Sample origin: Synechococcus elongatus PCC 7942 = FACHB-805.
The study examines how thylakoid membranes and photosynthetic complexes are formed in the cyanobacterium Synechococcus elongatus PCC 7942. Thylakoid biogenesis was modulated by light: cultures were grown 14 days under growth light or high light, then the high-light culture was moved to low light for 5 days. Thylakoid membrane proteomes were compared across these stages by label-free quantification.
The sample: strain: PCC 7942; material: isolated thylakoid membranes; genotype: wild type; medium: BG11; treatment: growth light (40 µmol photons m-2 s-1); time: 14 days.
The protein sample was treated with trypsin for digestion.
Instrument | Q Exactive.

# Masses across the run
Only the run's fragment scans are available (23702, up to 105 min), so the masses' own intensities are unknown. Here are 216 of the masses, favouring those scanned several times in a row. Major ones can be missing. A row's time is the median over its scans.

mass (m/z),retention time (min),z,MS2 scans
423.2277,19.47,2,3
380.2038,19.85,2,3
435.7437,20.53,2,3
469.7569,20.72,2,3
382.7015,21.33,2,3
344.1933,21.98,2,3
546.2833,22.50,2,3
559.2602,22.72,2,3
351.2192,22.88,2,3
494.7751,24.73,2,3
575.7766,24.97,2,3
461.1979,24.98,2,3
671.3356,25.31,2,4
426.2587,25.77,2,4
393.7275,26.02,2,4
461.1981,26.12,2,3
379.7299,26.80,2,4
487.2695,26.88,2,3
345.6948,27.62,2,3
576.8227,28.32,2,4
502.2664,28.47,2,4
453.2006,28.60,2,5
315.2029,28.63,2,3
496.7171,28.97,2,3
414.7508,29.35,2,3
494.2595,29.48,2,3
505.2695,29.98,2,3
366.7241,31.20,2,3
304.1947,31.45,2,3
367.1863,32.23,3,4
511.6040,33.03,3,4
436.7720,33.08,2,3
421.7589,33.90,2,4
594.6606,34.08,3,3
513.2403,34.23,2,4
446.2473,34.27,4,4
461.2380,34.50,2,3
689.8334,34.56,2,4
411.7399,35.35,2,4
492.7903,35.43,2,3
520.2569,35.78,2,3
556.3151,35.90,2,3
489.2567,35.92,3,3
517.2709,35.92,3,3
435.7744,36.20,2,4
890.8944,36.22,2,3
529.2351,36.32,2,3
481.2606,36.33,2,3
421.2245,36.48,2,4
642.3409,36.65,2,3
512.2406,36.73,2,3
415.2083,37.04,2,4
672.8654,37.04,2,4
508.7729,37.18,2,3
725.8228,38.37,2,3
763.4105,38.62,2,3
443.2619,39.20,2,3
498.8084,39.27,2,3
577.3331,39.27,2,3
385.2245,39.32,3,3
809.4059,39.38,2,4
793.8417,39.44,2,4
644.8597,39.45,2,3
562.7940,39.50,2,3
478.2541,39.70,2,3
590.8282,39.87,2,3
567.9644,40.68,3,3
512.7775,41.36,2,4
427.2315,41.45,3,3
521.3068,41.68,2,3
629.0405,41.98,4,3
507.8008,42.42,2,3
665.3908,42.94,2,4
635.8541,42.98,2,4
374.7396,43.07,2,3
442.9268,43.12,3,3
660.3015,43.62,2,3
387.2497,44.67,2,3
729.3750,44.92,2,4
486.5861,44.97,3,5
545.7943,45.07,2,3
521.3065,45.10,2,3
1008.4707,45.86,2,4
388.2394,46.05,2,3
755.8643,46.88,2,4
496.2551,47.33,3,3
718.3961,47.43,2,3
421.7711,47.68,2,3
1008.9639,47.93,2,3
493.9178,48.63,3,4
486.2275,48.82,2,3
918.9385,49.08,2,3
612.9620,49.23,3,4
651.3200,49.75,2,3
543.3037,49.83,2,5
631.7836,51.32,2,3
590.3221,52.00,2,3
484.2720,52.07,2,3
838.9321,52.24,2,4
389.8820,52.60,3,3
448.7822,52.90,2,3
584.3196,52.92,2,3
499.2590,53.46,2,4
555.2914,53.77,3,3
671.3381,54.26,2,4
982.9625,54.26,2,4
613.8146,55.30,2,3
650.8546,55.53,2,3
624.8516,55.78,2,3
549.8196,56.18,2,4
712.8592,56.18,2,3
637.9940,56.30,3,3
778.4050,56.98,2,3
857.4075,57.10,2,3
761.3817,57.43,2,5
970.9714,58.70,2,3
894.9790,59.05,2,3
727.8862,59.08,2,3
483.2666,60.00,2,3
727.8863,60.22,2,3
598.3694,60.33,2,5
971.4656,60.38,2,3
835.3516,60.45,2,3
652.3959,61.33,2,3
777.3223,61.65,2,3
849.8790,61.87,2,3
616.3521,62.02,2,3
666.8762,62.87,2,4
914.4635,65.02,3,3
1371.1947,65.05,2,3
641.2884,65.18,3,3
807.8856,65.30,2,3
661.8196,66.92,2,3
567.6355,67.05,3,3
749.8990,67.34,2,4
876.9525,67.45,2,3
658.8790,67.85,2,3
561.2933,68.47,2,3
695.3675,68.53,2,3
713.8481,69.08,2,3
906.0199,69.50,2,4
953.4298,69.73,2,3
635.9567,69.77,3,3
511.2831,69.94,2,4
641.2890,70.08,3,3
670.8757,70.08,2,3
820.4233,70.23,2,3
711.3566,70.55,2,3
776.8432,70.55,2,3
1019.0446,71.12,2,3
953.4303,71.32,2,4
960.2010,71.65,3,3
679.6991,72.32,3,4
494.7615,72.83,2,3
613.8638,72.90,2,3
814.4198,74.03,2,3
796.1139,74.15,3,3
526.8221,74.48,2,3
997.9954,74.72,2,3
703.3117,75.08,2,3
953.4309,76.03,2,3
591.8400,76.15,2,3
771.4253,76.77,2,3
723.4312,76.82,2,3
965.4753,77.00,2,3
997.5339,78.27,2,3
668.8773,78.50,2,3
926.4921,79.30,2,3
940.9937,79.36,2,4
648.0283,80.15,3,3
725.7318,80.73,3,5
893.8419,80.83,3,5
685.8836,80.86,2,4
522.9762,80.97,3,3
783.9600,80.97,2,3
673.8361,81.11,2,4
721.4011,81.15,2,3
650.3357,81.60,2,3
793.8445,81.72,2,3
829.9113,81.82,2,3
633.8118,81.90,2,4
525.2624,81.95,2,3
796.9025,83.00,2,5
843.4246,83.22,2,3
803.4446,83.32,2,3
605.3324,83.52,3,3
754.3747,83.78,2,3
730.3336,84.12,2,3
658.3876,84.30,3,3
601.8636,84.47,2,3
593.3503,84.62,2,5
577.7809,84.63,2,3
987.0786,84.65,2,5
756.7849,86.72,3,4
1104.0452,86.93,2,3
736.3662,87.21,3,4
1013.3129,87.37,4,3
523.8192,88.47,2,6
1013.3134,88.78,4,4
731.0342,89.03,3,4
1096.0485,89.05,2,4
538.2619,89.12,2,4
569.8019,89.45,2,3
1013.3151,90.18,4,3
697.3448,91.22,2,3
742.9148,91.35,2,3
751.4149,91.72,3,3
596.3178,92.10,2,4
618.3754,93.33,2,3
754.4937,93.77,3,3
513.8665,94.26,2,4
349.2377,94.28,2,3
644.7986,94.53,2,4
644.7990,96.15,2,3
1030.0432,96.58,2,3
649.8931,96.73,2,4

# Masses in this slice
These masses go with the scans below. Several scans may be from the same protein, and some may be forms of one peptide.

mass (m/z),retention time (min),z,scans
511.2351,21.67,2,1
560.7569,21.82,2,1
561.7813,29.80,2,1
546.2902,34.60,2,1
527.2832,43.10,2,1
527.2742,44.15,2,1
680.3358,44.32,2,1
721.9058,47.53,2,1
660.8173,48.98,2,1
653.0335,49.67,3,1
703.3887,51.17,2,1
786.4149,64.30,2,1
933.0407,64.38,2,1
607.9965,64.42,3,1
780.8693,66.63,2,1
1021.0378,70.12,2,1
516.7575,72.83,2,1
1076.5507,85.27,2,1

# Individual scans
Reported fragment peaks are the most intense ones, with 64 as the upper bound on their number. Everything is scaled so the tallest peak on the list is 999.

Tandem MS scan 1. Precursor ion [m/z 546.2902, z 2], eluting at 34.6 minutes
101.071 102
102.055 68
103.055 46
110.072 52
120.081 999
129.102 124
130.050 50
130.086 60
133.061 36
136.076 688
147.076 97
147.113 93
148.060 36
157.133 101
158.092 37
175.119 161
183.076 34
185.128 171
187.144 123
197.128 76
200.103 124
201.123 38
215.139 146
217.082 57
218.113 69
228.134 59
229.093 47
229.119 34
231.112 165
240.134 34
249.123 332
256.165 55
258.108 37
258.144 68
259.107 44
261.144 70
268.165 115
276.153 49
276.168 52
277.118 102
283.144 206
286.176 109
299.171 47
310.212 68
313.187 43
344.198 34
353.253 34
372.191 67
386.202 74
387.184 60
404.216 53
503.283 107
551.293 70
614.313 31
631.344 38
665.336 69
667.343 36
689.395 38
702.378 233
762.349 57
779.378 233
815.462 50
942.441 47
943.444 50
Peptide matches:
* EFIAQVQEK 0.99
Source protein: Signal recognition particle protein (ffh, Q55311)
Labelled peaks: 120.081 = immonium F, 249.123 = a_2, 702.378 = y_6, 129.102 = y_1-18, 503.283 = y_4, 277.118 = b_2, 101.071 = immonium Q, 147.113 = y_1, 386.202 = y_3-18, 102.055 = a_1, 258.144 = y_2-18, 372.191 = b_3-18, 387.184 = y_3-17, 130.086 = y_1-17, 404.216 = y_3, 815.462 = y_7, 276.153 = y_2, 299.171 = int AQV, 259.107 = b_2-18, 313.187 = int IAQ, 631.344 = y_5, 614.313 = y_5-17

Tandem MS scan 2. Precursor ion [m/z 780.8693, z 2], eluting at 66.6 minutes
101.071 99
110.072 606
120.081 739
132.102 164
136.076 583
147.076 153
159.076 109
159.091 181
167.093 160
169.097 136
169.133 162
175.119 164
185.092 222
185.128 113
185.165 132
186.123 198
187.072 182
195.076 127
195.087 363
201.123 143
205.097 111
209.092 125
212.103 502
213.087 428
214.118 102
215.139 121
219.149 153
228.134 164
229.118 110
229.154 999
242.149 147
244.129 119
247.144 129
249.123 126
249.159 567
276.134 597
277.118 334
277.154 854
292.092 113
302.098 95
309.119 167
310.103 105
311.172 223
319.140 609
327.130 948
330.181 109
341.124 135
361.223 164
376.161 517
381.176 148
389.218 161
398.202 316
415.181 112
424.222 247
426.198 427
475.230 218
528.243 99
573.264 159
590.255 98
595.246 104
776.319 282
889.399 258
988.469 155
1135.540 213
Peptide matches:
* DPNVFVLGEDVGHY 0.99
Source protein: Pyruvate/2-oxoglutarate dehydrogenase complex dehydrogenase (E1) component (Synpcc7942_0143, Q31RZ4)
Labelled peaks: 327.130 = b_3, 120.081 = immonium F, 319.140 = y_2, 110.072 = immonium H, 136.076 = immonium Y, 376.161 = y_3, 212.103 = int PN, 213.087 = b_2, 426.198 = b_4, 195.087 = int GH, 398.202 = a_4, 776.319 = y_7, 889.399 = y_8, 311.172 = int PNV, 185.092 = a_2, 475.230 = y_4, 1135.540 = y_10, 186.123 = int NV-28, 187.072 = int GE, 309.119 = b_3-18, 167.093 = int GH-28, 573.264 = b_5, 988.469 = y_9, 219.149 = int VF-28, 247.144 = int VF, 195.076 = b_2-18, 415.181 = int LGED, 159.076 = int GE-28, 310.103 = b_3-17, 214.118 = int NV, 590.255 = y_5, 302.098 = int GED

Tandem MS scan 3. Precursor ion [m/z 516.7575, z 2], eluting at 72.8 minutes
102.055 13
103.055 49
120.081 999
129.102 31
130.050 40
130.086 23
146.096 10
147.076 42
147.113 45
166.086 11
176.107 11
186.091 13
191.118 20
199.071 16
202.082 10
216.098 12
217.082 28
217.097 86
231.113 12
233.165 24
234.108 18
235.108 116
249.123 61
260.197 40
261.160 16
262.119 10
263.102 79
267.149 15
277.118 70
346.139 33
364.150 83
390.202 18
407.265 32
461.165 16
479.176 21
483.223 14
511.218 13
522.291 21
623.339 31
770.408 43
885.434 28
Peptide matches:
* FDFTDFLK 0.99
Source protein: Signal recognition particle protein (ffh, Q55311)
Labelled peaks: 120.081 = immonium F, 235.108 = a_2, 364.150 = int DFT, 263.102 = b_2, 249.123 = int FT, 147.113 = y_1, 770.408 = y_6, 260.197 = y_2, 346.139 = int DFT-18, 407.265 = y_3, 623.339 = y_5, 129.102 = y_1-18, 885.434 = y_7, 217.082 = int TD, 233.165 = int FL-28, 130.086 = y_1-17, 522.291 = y_4, 479.176 = int DFTD, 261.160 = int FL, 199.071 = int TD-18, 483.223 = a_4, 511.218 = b_4, 231.113 = int FT-18

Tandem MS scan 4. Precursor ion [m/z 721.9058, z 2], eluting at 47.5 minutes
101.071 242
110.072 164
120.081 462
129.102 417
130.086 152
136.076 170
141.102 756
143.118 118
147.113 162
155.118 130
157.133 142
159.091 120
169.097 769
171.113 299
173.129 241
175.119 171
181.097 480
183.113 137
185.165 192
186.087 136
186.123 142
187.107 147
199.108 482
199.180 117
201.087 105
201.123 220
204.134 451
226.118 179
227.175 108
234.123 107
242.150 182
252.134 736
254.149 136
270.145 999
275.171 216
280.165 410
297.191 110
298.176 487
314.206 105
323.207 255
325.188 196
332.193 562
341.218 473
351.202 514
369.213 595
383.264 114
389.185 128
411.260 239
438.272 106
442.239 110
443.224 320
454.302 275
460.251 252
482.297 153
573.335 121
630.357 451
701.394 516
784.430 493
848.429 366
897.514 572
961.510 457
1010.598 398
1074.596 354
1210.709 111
Peptide matches:
* APTVILM[+15.9949]AGLQGAGK 0.99
Source protein: Signal recognition particle protein (ffh, Q55311)
Labelled peaks: 270.145 = b_3, 169.097 = b_2, 141.102 = a_2, 252.134 = b_3-18, 369.213 = b_4, 897.514 = y_10-64, 332.193 = y_4, 701.394 = y_8, 351.202 = y_8^2, 784.430 = y_9-64, 298.176 = int PTV, 199.108 = int PT, 181.097 = int PT-18, 341.218 = a_4, 961.510 = y_10, 630.357 = y_7, 204.134 = y_2, 129.102 = y_1-18, 280.165 = int PTV-18, 1010.598 = y_11-64, 848.429 = y_9, 1074.596 = y_11, 443.224 = y_5-17, 171.113 = int GL, 454.302 = a_5, 460.251 = y_5, 101.071 = immonium Q, 173.129 = int TV-28, 411.260 = int PTVI, 201.123 = int TV, 275.171 = y_3, 242.150 = a_3, 147.113 = y_1, 482.297 = b_5, 130.086 = y_1-17, 187.107 = y_2-17, 186.123 = y_2-18, 183.113 = int TV-18, 186.087 = int QG, 389.185 = int LM[+15.9949]AG, 573.335 = y_6, 143.118 = int GL-28, 199.180 = int IL-28, 1210.709 = y_13-64, 227.175 = int IL, 314.206 = int TVI

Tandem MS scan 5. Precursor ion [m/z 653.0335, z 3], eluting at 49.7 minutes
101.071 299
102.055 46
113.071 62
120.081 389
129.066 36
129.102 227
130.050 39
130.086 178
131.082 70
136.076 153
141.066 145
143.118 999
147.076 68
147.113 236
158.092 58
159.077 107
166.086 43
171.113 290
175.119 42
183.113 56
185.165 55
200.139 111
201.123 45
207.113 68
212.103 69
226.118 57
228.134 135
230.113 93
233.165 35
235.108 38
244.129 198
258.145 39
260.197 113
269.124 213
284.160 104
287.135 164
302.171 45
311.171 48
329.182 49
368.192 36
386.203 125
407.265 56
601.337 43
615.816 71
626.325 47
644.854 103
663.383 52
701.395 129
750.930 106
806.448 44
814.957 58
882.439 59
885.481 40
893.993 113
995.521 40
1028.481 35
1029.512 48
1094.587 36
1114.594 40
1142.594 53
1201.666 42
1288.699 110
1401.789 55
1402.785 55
Peptide matches:
* AVGTQVISGIRPDQQFIK 0.99
Source protein: Signal recognition particle protein (ffh, Q55311)
Labelled peaks: 143.118 = a_2, 120.081 = immonium F, 101.071 = immonium Q, 171.113 = b_2, 147.113 = y_1, 129.102 = y_1-18, 269.124 = int GTQ-18, 130.086 = y_1-17, 287.135 = int GTQ, 141.066 = int GT-18, 228.134 = b_3, 701.395 = y_12^2, 386.203 = int VGTQ, 893.993 = y_16^2, 260.197 = y_2, 200.139 = a_3, 1288.699 = y_11, 159.077 = int GT, 750.930 = y_13^2, 644.854 = y_11^2, 230.113 = int TQ, 131.082 = int GT-28, 212.103 = int TQ-18, 814.957 = y_14^2, 407.265 = y_3, 183.113 = int IS-18, 1402.785 = y_12 13C, 1401.789 = y_12, 663.383 = y_5, 329.182 = b_4, 311.171 = b_4-18, 201.123 = int IS, 806.448 = y_14-17^2, 601.337 = y_10^2, 1201.666 = y_10, 885.481 = y_16-17^2, 258.145 = int VGT

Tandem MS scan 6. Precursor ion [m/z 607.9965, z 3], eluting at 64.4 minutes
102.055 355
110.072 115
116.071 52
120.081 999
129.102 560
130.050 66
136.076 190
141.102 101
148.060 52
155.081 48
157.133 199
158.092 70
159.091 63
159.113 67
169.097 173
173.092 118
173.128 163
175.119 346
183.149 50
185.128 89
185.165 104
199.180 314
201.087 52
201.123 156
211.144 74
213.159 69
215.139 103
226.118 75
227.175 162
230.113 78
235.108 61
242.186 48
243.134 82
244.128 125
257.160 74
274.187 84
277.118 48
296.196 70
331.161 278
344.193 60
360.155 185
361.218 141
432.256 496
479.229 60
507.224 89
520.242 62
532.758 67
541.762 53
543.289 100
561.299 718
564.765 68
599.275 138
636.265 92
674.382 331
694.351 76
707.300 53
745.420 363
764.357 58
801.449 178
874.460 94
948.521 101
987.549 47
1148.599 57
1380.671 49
Peptide matches:
* ISLKPFDFEAIEASVR 0.99
Source protein: Pyruvate/2-oxoglutarate dehydrogenase complex dehydrogenase (E1) component (Synpcc7942_0143, Q31RZ4)
Labelled peaks: 120.081 = immonium F, 561.299 = y_5, 432.256 = y_4, 745.420 = y_7, 102.055 = immonium E, 175.119 = y_1, 674.382 = y_6, 157.133 = int AI-28, 360.155 = int PFD, 801.449 = b_7, 173.128 = a_2, 201.123 = b_2, 361.218 = y_3, 173.092 = int EA-28, 215.139 = int IE-28, 948.521 = b_8, 543.289 = y_5-18, 874.460 = y_8, 636.265 = int PFDFE, 507.224 = int PFDF, 185.128 = int AI, 274.187 = y_2, 243.134 = int IE, 257.160 = y_2-17, 158.092 = y_1-17, 296.196 = b_3-18, 344.193 = y_3-17, 1148.599 = b_10, 707.300 = int PFDFEA, 201.087 = int EA, 1380.671 = y_12, 242.186 = int LK, 277.118 = int FE

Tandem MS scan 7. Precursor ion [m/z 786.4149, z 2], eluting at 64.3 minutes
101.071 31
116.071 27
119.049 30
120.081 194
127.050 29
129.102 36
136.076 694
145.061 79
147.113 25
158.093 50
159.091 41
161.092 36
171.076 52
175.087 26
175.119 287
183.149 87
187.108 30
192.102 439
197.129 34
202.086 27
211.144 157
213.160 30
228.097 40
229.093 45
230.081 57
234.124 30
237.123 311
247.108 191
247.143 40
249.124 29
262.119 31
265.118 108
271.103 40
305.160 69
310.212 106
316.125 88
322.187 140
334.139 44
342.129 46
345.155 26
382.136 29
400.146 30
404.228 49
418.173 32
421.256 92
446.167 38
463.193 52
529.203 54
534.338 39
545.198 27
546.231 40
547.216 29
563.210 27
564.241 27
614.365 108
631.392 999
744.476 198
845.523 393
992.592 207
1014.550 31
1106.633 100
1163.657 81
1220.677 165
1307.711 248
Peptide matches:
* YTSGGNFTIPIVFR 0.99
Source protein: Pyruvate/2-oxoglutarate dehydrogenase complex dehydrogenase (E1) component (Synpcc7942_0143, Q31RZ4)
Labelled peaks: 631.392 = y_5, 136.076 = immonium Y, 845.523 = y_7, 237.123 = a_2, 175.119 = y_1, 1307.711 = y_12, 992.592 = y_8, 744.476 = y_6, 120.081 = immonium F, 247.108 = b_2-18, 1220.677 = y_11, 211.144 = int IP, 322.187 = y_2, 265.118 = b_2, 614.365 = y_5-17, 310.212 = int PIV, 1106.633 = y_9, 421.256 = y_3, 316.125 = int SGGN, 183.149 = int IP-28, 1163.657 = y_10, 145.061 = int SG, 305.160 = y_2-17, 158.093 = y_1-17, 404.228 = y_3-17, 229.093 = int GGN, 334.139 = b_3-18, 247.143 = int VF, 534.338 = y_4, 262.119 = int NF, 213.160 = int IV, 234.124 = int NF-28, 249.124 = int FT, 127.050 = int SG-18, 563.210 = b_6-17

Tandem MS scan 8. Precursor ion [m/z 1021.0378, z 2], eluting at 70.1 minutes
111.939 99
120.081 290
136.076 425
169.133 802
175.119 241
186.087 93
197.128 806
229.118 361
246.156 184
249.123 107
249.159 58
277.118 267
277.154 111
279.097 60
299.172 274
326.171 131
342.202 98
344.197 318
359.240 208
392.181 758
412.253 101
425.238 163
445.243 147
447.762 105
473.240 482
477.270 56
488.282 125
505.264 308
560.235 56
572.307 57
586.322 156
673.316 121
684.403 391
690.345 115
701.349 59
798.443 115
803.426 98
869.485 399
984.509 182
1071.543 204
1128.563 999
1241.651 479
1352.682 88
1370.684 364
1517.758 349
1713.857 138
Peptide matches:
* IDVPVFELGSDANPVEIAR 0.99
Source protein: Signal recognition particle protein (ffh, Q55311)
Labelled peaks: 1128.563 = y_11, 197.128 = int VP, 169.133 = int VP-28, 473.240 = int PVFE, 1241.651 = y_12, 869.485 = y_8, 684.403 = y_6, 1370.684 = y_13, 229.118 = b_2, 1517.758 = y_14, 344.197 = int PVF, 120.081 = immonium F, 277.118 = int FE, 175.119 = y_1, 359.240 = y_3, 1071.543 = y_10, 246.156 = y_2, 984.509 = y_9, 425.238 = b_4, 586.322 = int PVFEL, 326.171 = int PVE, 488.282 = y_4, 798.443 = y_7, 249.123 = int FE-28, 342.202 = int VEI, 186.087 = int AN, 1352.682 = y_13-18

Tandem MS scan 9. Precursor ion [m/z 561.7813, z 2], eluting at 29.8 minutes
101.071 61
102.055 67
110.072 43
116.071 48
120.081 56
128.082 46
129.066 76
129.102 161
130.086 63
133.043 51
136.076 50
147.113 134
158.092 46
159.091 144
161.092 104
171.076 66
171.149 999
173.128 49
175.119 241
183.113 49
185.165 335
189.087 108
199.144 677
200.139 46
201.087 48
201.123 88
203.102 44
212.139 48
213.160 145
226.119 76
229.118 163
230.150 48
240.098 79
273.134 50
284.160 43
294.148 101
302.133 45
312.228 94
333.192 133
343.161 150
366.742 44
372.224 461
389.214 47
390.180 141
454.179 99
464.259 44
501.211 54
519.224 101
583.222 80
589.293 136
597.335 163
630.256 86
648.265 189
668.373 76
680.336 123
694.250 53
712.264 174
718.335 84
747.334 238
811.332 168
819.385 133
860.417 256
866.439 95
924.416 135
Peptide matches:
* VVIVEEC[+57.0215]M[+15.9949]K 0.99
Source protein: Pyruvate/2-oxoglutarate dehydrogenase complex dehydrogenase (E1) component (Synpcc7942_0143, Q31RZ4)
Labelled peaks: 171.149 = a_2, 199.144 = b_2, 860.417 = y_7-64, 747.334 = y_6-64, 648.265 = y_5-64, 712.264 = y_5, 811.332 = y_6, 129.102 = y_1-18, 390.180 = y_3-64, 924.416 = y_7, 147.113 = y_1, 294.148 = y_2, 519.224 = y_4-64, 454.179 = y_3, 312.228 = b_3, 583.222 = y_4, 102.055 = immonium E, 130.086 = y_1-17, 694.250 = y_5-18, 133.043 = immonium C(cam), 230.150 = y_2-64
Likely also present: LDNLAPQPGAK, 2+, precursor 562.31. Ions: 229.118 = b_2, 343.161 = b_3, 372.224 = y_4, 597.335 = y_6, 668.373 = y_7

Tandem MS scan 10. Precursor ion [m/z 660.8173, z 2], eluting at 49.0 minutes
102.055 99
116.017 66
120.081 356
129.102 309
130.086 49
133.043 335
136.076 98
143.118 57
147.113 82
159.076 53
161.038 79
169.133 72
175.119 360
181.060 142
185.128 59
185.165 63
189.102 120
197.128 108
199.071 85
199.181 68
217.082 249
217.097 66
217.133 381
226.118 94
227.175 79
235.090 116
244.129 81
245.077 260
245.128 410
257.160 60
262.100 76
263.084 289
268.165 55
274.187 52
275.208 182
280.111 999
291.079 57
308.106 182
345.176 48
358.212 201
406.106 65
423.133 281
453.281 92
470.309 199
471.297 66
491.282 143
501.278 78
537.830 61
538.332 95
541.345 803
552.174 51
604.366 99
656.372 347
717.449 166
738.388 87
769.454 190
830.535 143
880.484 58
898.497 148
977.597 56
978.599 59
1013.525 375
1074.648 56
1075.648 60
Peptide matches:
* C[+57.0215]FDELDAPVVR 0.99
Source protein: Pyruvate/2-oxoglutarate dehydrogenase complex dehydrogenase (E1) component (Synpcc7942_0143, Q31RZ4)
Labelled peaks: 280.111 = a_2, 541.345 = y_5, 1013.525 = y_9, 175.119 = y_1, 120.081 = immonium F, 656.372 = y_6, 133.043 = a_1, 423.133 = b_3, 245.077 = int DE, 217.082 = int DE-28, 470.309 = y_4, 769.454 = y_7, 308.106 = b_2, 898.497 = y_8, 197.128 = int PV, 102.055 = immonium E, 453.281 = y_4-17, 169.133 = int PV-28, 257.160 = y_2-17, 880.484 = y_8-18, 268.165 = int APV, 274.187 = y_2, 552.174 = b_4

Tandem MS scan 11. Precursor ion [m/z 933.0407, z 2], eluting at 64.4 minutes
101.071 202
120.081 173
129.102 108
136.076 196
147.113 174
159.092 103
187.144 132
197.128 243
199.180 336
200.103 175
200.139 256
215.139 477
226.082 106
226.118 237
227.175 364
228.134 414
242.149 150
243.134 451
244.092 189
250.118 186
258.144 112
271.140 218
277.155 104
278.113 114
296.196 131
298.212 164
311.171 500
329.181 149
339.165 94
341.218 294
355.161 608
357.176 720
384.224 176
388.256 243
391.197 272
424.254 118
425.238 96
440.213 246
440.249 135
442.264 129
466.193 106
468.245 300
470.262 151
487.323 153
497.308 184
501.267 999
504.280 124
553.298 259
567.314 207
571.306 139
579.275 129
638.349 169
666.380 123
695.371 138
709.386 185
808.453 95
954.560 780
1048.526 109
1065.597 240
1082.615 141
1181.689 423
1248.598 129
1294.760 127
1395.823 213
Peptide matches:
* LENLTIVQPEQIVAAVK 0.99
Source protein: Pyruvate/2-oxoglutarate dehydrogenase complex dehydrogenase (E1) component (Synpcc7942_0143, Q31RZ4)
Labelled peaks: 954.560 = y_9, 357.176 = b_3, 355.161 = int QPE, 215.139 = a_2, 243.134 = b_2, 1181.689 = y_11, 468.245 = int PEQI, 341.218 = int IVQ, 553.298 = b_5-18, 388.256 = y_4, 1065.597 = y_10-17, 1395.823 = y_13, 567.314 = int PEQIV, 101.071 = immonium Q, 147.113 = y_1, 638.349 = int PEQIVA, 487.323 = y_5, 470.262 = b_4, 242.149 = int VAA, 329.181 = a_3, 1082.615 = y_10, 571.306 = b_5, 442.264 = a_4, 1294.760 = y_12, 666.380 = b_6-18, 129.102 = y_1-18, 339.165 = b_3-18

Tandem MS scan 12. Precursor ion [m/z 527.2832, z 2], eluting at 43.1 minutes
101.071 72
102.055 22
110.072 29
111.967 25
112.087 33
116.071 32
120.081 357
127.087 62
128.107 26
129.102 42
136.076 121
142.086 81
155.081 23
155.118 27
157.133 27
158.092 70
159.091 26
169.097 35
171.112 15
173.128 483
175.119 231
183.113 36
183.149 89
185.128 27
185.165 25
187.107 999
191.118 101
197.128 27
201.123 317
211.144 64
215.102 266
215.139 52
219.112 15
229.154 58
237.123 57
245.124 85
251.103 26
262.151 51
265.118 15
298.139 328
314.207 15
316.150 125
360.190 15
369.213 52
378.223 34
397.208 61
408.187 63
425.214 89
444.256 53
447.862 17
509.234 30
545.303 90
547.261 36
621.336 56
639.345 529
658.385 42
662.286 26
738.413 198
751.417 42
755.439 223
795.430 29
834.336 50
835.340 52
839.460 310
Peptide matches:
* DVTVLTYSR 0.99
Source protein: Pyruvate/2-oxoglutarate dehydrogenase complex dehydrogenase (E1) component (Synpcc7942_0143, Q31RZ4)
Labelled peaks: 187.107 = a_2, 639.345 = y_5, 173.128 = int VT-28, 298.139 = b_3-18, 201.123 = int VT, 839.460 = y_7, 215.102 = b_2, 175.119 = y_1, 738.413 = y_6, 316.150 = b_3, 136.076 = immonium Y, 425.214 = y_3, 245.124 = y_2-17, 158.092 = y_1-17, 408.187 = y_3-17, 397.208 = b_4-18, 237.123 = int TY-28, 621.336 = y_5-18, 215.139 = int LT, 262.151 = y_2, 183.113 = int VT-18, 112.087 = immonium R-17, 509.234 = y_4-17, 197.128 = int LT-18, 251.103 = int YS, 265.118 = int TY, 314.207 = int TVL

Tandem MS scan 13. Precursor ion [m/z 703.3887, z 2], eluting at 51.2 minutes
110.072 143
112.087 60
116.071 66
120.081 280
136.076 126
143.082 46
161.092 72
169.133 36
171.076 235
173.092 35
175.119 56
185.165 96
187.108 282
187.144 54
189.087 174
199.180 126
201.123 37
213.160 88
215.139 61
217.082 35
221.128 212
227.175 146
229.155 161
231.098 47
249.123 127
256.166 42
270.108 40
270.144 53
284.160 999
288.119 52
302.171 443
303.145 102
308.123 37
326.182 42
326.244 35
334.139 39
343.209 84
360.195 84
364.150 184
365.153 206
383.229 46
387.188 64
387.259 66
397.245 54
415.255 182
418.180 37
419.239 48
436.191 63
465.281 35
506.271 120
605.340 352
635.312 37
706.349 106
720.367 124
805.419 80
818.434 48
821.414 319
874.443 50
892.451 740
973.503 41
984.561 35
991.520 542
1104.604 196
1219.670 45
Peptide matches:
* STLLVATDVYRPA 0.99
Source protein: Signal recognition particle protein (ffh, Q55311)
Labelled peaks: 284.160 = b_3-18, 892.451 = y_8, 991.520 = y_9, 302.171 = b_3, 605.340 = y_5, 821.414 = y_7, 187.108 = y_2, 171.076 = b_2-18, 1104.604 = y_10, 415.255 = b_4, 189.087 = b_2, 227.175 = int LL, 136.076 = immonium Y, 199.180 = int LL-28, 720.367 = y_6, 506.271 = y_4, 185.165 = int LV-28, 213.160 = int LV, 343.209 = y_3, 161.092 = a_2, 387.259 = a_4, 387.188 = int VATD, 215.139 = int TL, 112.087 = immonium R-17, 187.144 = int TL-28, 397.245 = b_4-18, 288.119 = int ATD, 874.443 = y_8-18, 419.239 = int VYR, 1219.670 = b_11, 326.182 = y_3-17, 973.503 = y_9-18, 270.108 = int ATD-18, 217.082 = int TD, 326.244 = int LLV, 173.092 = int AT

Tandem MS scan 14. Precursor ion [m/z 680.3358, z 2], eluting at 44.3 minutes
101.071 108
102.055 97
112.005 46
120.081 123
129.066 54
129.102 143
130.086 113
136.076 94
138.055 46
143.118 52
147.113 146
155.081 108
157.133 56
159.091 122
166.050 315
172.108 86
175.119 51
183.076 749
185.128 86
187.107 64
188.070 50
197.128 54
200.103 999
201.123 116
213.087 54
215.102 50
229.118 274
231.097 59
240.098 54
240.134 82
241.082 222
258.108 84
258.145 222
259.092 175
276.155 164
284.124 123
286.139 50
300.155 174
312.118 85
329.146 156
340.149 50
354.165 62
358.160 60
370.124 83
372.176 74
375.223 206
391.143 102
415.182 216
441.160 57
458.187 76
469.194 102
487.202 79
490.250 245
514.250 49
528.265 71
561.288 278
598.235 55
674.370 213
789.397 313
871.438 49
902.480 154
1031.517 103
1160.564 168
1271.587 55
Peptide matches:
* AQEEIDLADVEK 0.99
Source protein: Signal recognition particle protein (ffh, Q55311)
Labelled peaks: 200.103 = b_2, 183.076 = b_2-17, 789.397 = y_7, 561.288 = y_5, 229.118 = int ID, 490.250 = y_4, 241.082 = int EE-18, 258.145 = y_2-18, 415.182 = int DLAD, 674.370 = y_6, 375.223 = y_3, 259.092 = int EE, 300.155 = int DLA, 1160.564 = y_10, 276.155 = y_2, 329.146 = b_3, 902.480 = y_8, 147.113 = y_1, 129.102 = y_1-18, 201.123 = int ID-28, 130.086 = y_1-17, 101.071 = immonium Q, 1031.517 = y_9, 102.055 = immonium E, 172.108 = a_2, 185.128 = int LA, 312.118 = b_3-17, 258.108 = int QE, 487.202 = int EEID, 458.187 = b_4, 372.176 = int EEI, 187.107 = int DV-28, 354.165 = int EEI-18, 358.160 = int EID, 231.097 = int EE-28, 441.160 = b_4-17, 157.133 = int LA-28, 1271.587 = y_11-17, 240.098 = int QE-18, 286.139 = int ADV, 215.102 = int DV, 340.149 = int EID-18

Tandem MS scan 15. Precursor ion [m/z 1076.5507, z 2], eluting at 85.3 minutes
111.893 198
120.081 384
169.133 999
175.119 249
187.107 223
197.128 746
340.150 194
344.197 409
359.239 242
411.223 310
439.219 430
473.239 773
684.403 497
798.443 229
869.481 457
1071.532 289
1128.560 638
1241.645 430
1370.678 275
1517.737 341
Against scan 8, the neutral mass is about 111.03 Da heavier. Recurring here: scan 8's y_6, y_7, y_8, y_10, y_11, y_12, y_13 and y_14. Moved by the same mass: scan 8's b_2 to 340.150 (b_3 here).
Peptide matches:
* [-17.0265]-QIDVPVFELGSDANPVEIAR 0.99
Source protein: Signal recognition particle protein (ffh, Q55311)
Labelled peaks: 473.239 = int PVFE, 197.128 = a_2, 1128.560 = y_11, 684.403 = y_6, 869.481 = y_8, 439.219 = b_4, 1241.645 = y_12, 344.197 = int PVF, 120.081 = immonium F, 1517.737 = y_14, 411.223 = a_4, 1071.532 = y_10, 1370.678 = y_13, 175.119 = y_1, 359.239 = y_3, 798.443 = y_7, 340.150 = b_3

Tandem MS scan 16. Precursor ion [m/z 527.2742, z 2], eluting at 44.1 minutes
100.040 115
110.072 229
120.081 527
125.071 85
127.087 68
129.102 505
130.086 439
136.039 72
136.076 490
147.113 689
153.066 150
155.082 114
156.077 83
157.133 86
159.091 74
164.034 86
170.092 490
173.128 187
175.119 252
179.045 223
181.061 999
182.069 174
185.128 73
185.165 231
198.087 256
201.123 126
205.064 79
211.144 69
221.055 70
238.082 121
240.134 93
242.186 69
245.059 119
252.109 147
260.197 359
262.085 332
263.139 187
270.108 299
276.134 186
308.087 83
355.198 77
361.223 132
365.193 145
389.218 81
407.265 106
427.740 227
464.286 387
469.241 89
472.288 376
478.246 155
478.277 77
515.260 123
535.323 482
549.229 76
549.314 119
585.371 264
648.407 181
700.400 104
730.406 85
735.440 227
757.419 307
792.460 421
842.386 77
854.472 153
Peptide matches:
* NM[+15.9949]GSLAGFIK 0.99
Source protein: Signal recognition particle protein (ffh, Q55311)
Labelled peaks: 147.113 = y_1, 120.081 = immonium F, 129.102 = y_1-18, 535.323 = y_5, 130.086 = y_1-17, 792.460 = y_8, 464.286 = y_4, 260.197 = y_2, 262.085 = b_2, 198.087 = b_2-64, 735.440 = y_7, 276.134 = int AGF, 648.407 = y_6, 245.059 = b_2-17, 407.265 = y_3, 389.218 = int LAGF, 242.186 = y_2-18

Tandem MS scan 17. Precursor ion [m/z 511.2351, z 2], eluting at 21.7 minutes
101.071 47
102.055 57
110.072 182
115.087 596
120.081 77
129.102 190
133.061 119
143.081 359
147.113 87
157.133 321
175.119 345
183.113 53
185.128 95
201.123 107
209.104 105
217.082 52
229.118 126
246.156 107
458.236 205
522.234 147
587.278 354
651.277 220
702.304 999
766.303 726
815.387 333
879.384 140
Peptide matches:
* AAIDEEM[+15.9949]AR 0.99
Source protein: Pyruvate/2-oxoglutarate dehydrogenase complex dehydrogenase (E1) component (Synpcc7942_0143, Q31RZ4)
Labelled peaks: 702.304 = y_6-64, 766.303 = y_6, 115.087 = a_2, 143.081 = b_2, 587.278 = y_5-64, 175.119 = y_1, 815.387 = y_7-64, 157.133 = int AI-28, 651.277 = y_5, 458.236 = y_4-64, 522.234 = y_4, 879.384 = y_7, 229.118 = int ID, 201.123 = int ID-28, 246.156 = y_2, 185.128 = int AI, 102.055 = immonium E

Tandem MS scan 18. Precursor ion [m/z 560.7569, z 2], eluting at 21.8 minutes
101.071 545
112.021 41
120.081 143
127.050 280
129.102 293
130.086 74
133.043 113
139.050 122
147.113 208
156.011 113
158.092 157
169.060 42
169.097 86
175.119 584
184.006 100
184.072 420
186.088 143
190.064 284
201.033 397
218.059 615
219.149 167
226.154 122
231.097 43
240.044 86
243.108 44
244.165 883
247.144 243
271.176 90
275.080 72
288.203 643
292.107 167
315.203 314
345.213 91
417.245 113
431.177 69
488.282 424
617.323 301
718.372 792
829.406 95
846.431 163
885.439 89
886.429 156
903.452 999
Peptide matches:
* GC[+57.0215]GQTEAEIR 0.99
Source protein: Signal recognition particle protein (ffh, Q55311)
Labelled peaks: 903.452 = y_8, 718.372 = y_6, 288.203 = y_2, 218.059 = b_2, 175.119 = y_1, 101.071 = immonium Q, 488.282 = y_4, 617.323 = y_5, 190.064 = a_2, 846.431 = y_7, 158.092 = y_1-17, 886.429 = y_8-17, 186.088 = int GQ, 417.245 = y_3, 133.043 = immonium C(cam), 829.406 = y_7-17, 271.176 = y_2-17, 885.439 = y_8-18, 275.080 = b_3, 431.177 = int TEAE, 231.097 = int TE

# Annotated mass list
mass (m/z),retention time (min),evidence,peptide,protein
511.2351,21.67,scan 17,AAIDEEM[+15.9949]AR,Pyruvate/2-oxoglutarate dehydrogenase complex dehydrogenase (E1) component (Q31RZ4)
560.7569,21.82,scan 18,GC[+57.0215]GQTEAEIR,ffh
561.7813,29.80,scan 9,VVIVEEC[+57.0215]M[+15.9949]K,Pyruvate/2-oxoglutarate dehydrogenase complex dehydrogenase (E1) component (Q31RZ4)
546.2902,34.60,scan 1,EFIAQVQEK,ffh
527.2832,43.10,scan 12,DVTVLTYSR,Pyruvate/2-oxoglutarate dehydrogenase complex dehydrogenase (E1) component (Q31RZ4)
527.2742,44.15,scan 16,NM[+15.9949]GSLAGFIK,ffh
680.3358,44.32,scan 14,AQEEIDLADVEK,ffh
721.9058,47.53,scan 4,APTVILM[+15.9949]AGLQGAGK,ffh
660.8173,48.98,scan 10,C[+57.0215]FDELDAPVVR,Pyruvate/2-oxoglutarate dehydrogenase complex dehydrogenase (E1) component (Q31RZ4)
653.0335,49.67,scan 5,AVGTQVISGIRPDQQFIK,ffh
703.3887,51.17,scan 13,STLLVATDVYRPA,ffh
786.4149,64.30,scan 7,YTSGGNFTIPIVFR,Pyruvate/2-oxoglutarate dehydrogenase complex dehydrogenase (E1) component (Q31RZ4)
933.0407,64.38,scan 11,LENLTIVQPEQIVAAVK,Pyruvate/2-oxoglutarate dehydrogenase complex dehydrogenase (E1) component (Q31RZ4)
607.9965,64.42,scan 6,ISLKPFDFEAIEASVR,Pyruvate/2-oxoglutarate dehydrogenase complex dehydrogenase (E1) component (Q31RZ4)
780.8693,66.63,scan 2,DPNVFVLGEDVGHY,Pyruvate/2-oxoglutarate dehydrogenase complex dehydrogenase (E1) component (Q31RZ4)
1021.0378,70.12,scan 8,IDVPVFELGSDANPVEIAR,ffh
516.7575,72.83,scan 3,FDFTDFLK,ffh
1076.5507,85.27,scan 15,[-17.0265]-QIDVPVFELGSDANPVEIAR,ffh

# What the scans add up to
- Scans 1, 3, 4, 5, 8, 13, 14, 15, 16 and 18: 10 peptides of Signal recognition particle protein (ffh, Q55311). These scans cover residues 50-76, 99-113, 130-142, 153-172, 306-317, 327-334, 341-350 and 405-414 of its 485 residues.
- Scans 2, 6, 7, 9, 10, 11, 12 and 17: 8 peptides of Pyruvate/2-oxoglutarate dehydrogenase complex dehydrogenase (E1) component (Synpcc7942_0143, Q31RZ4). These scans cover residues 12-34, 102-115, 202-210, 235-250, 255-263, 279-289 and 303-319 of its 326 residues.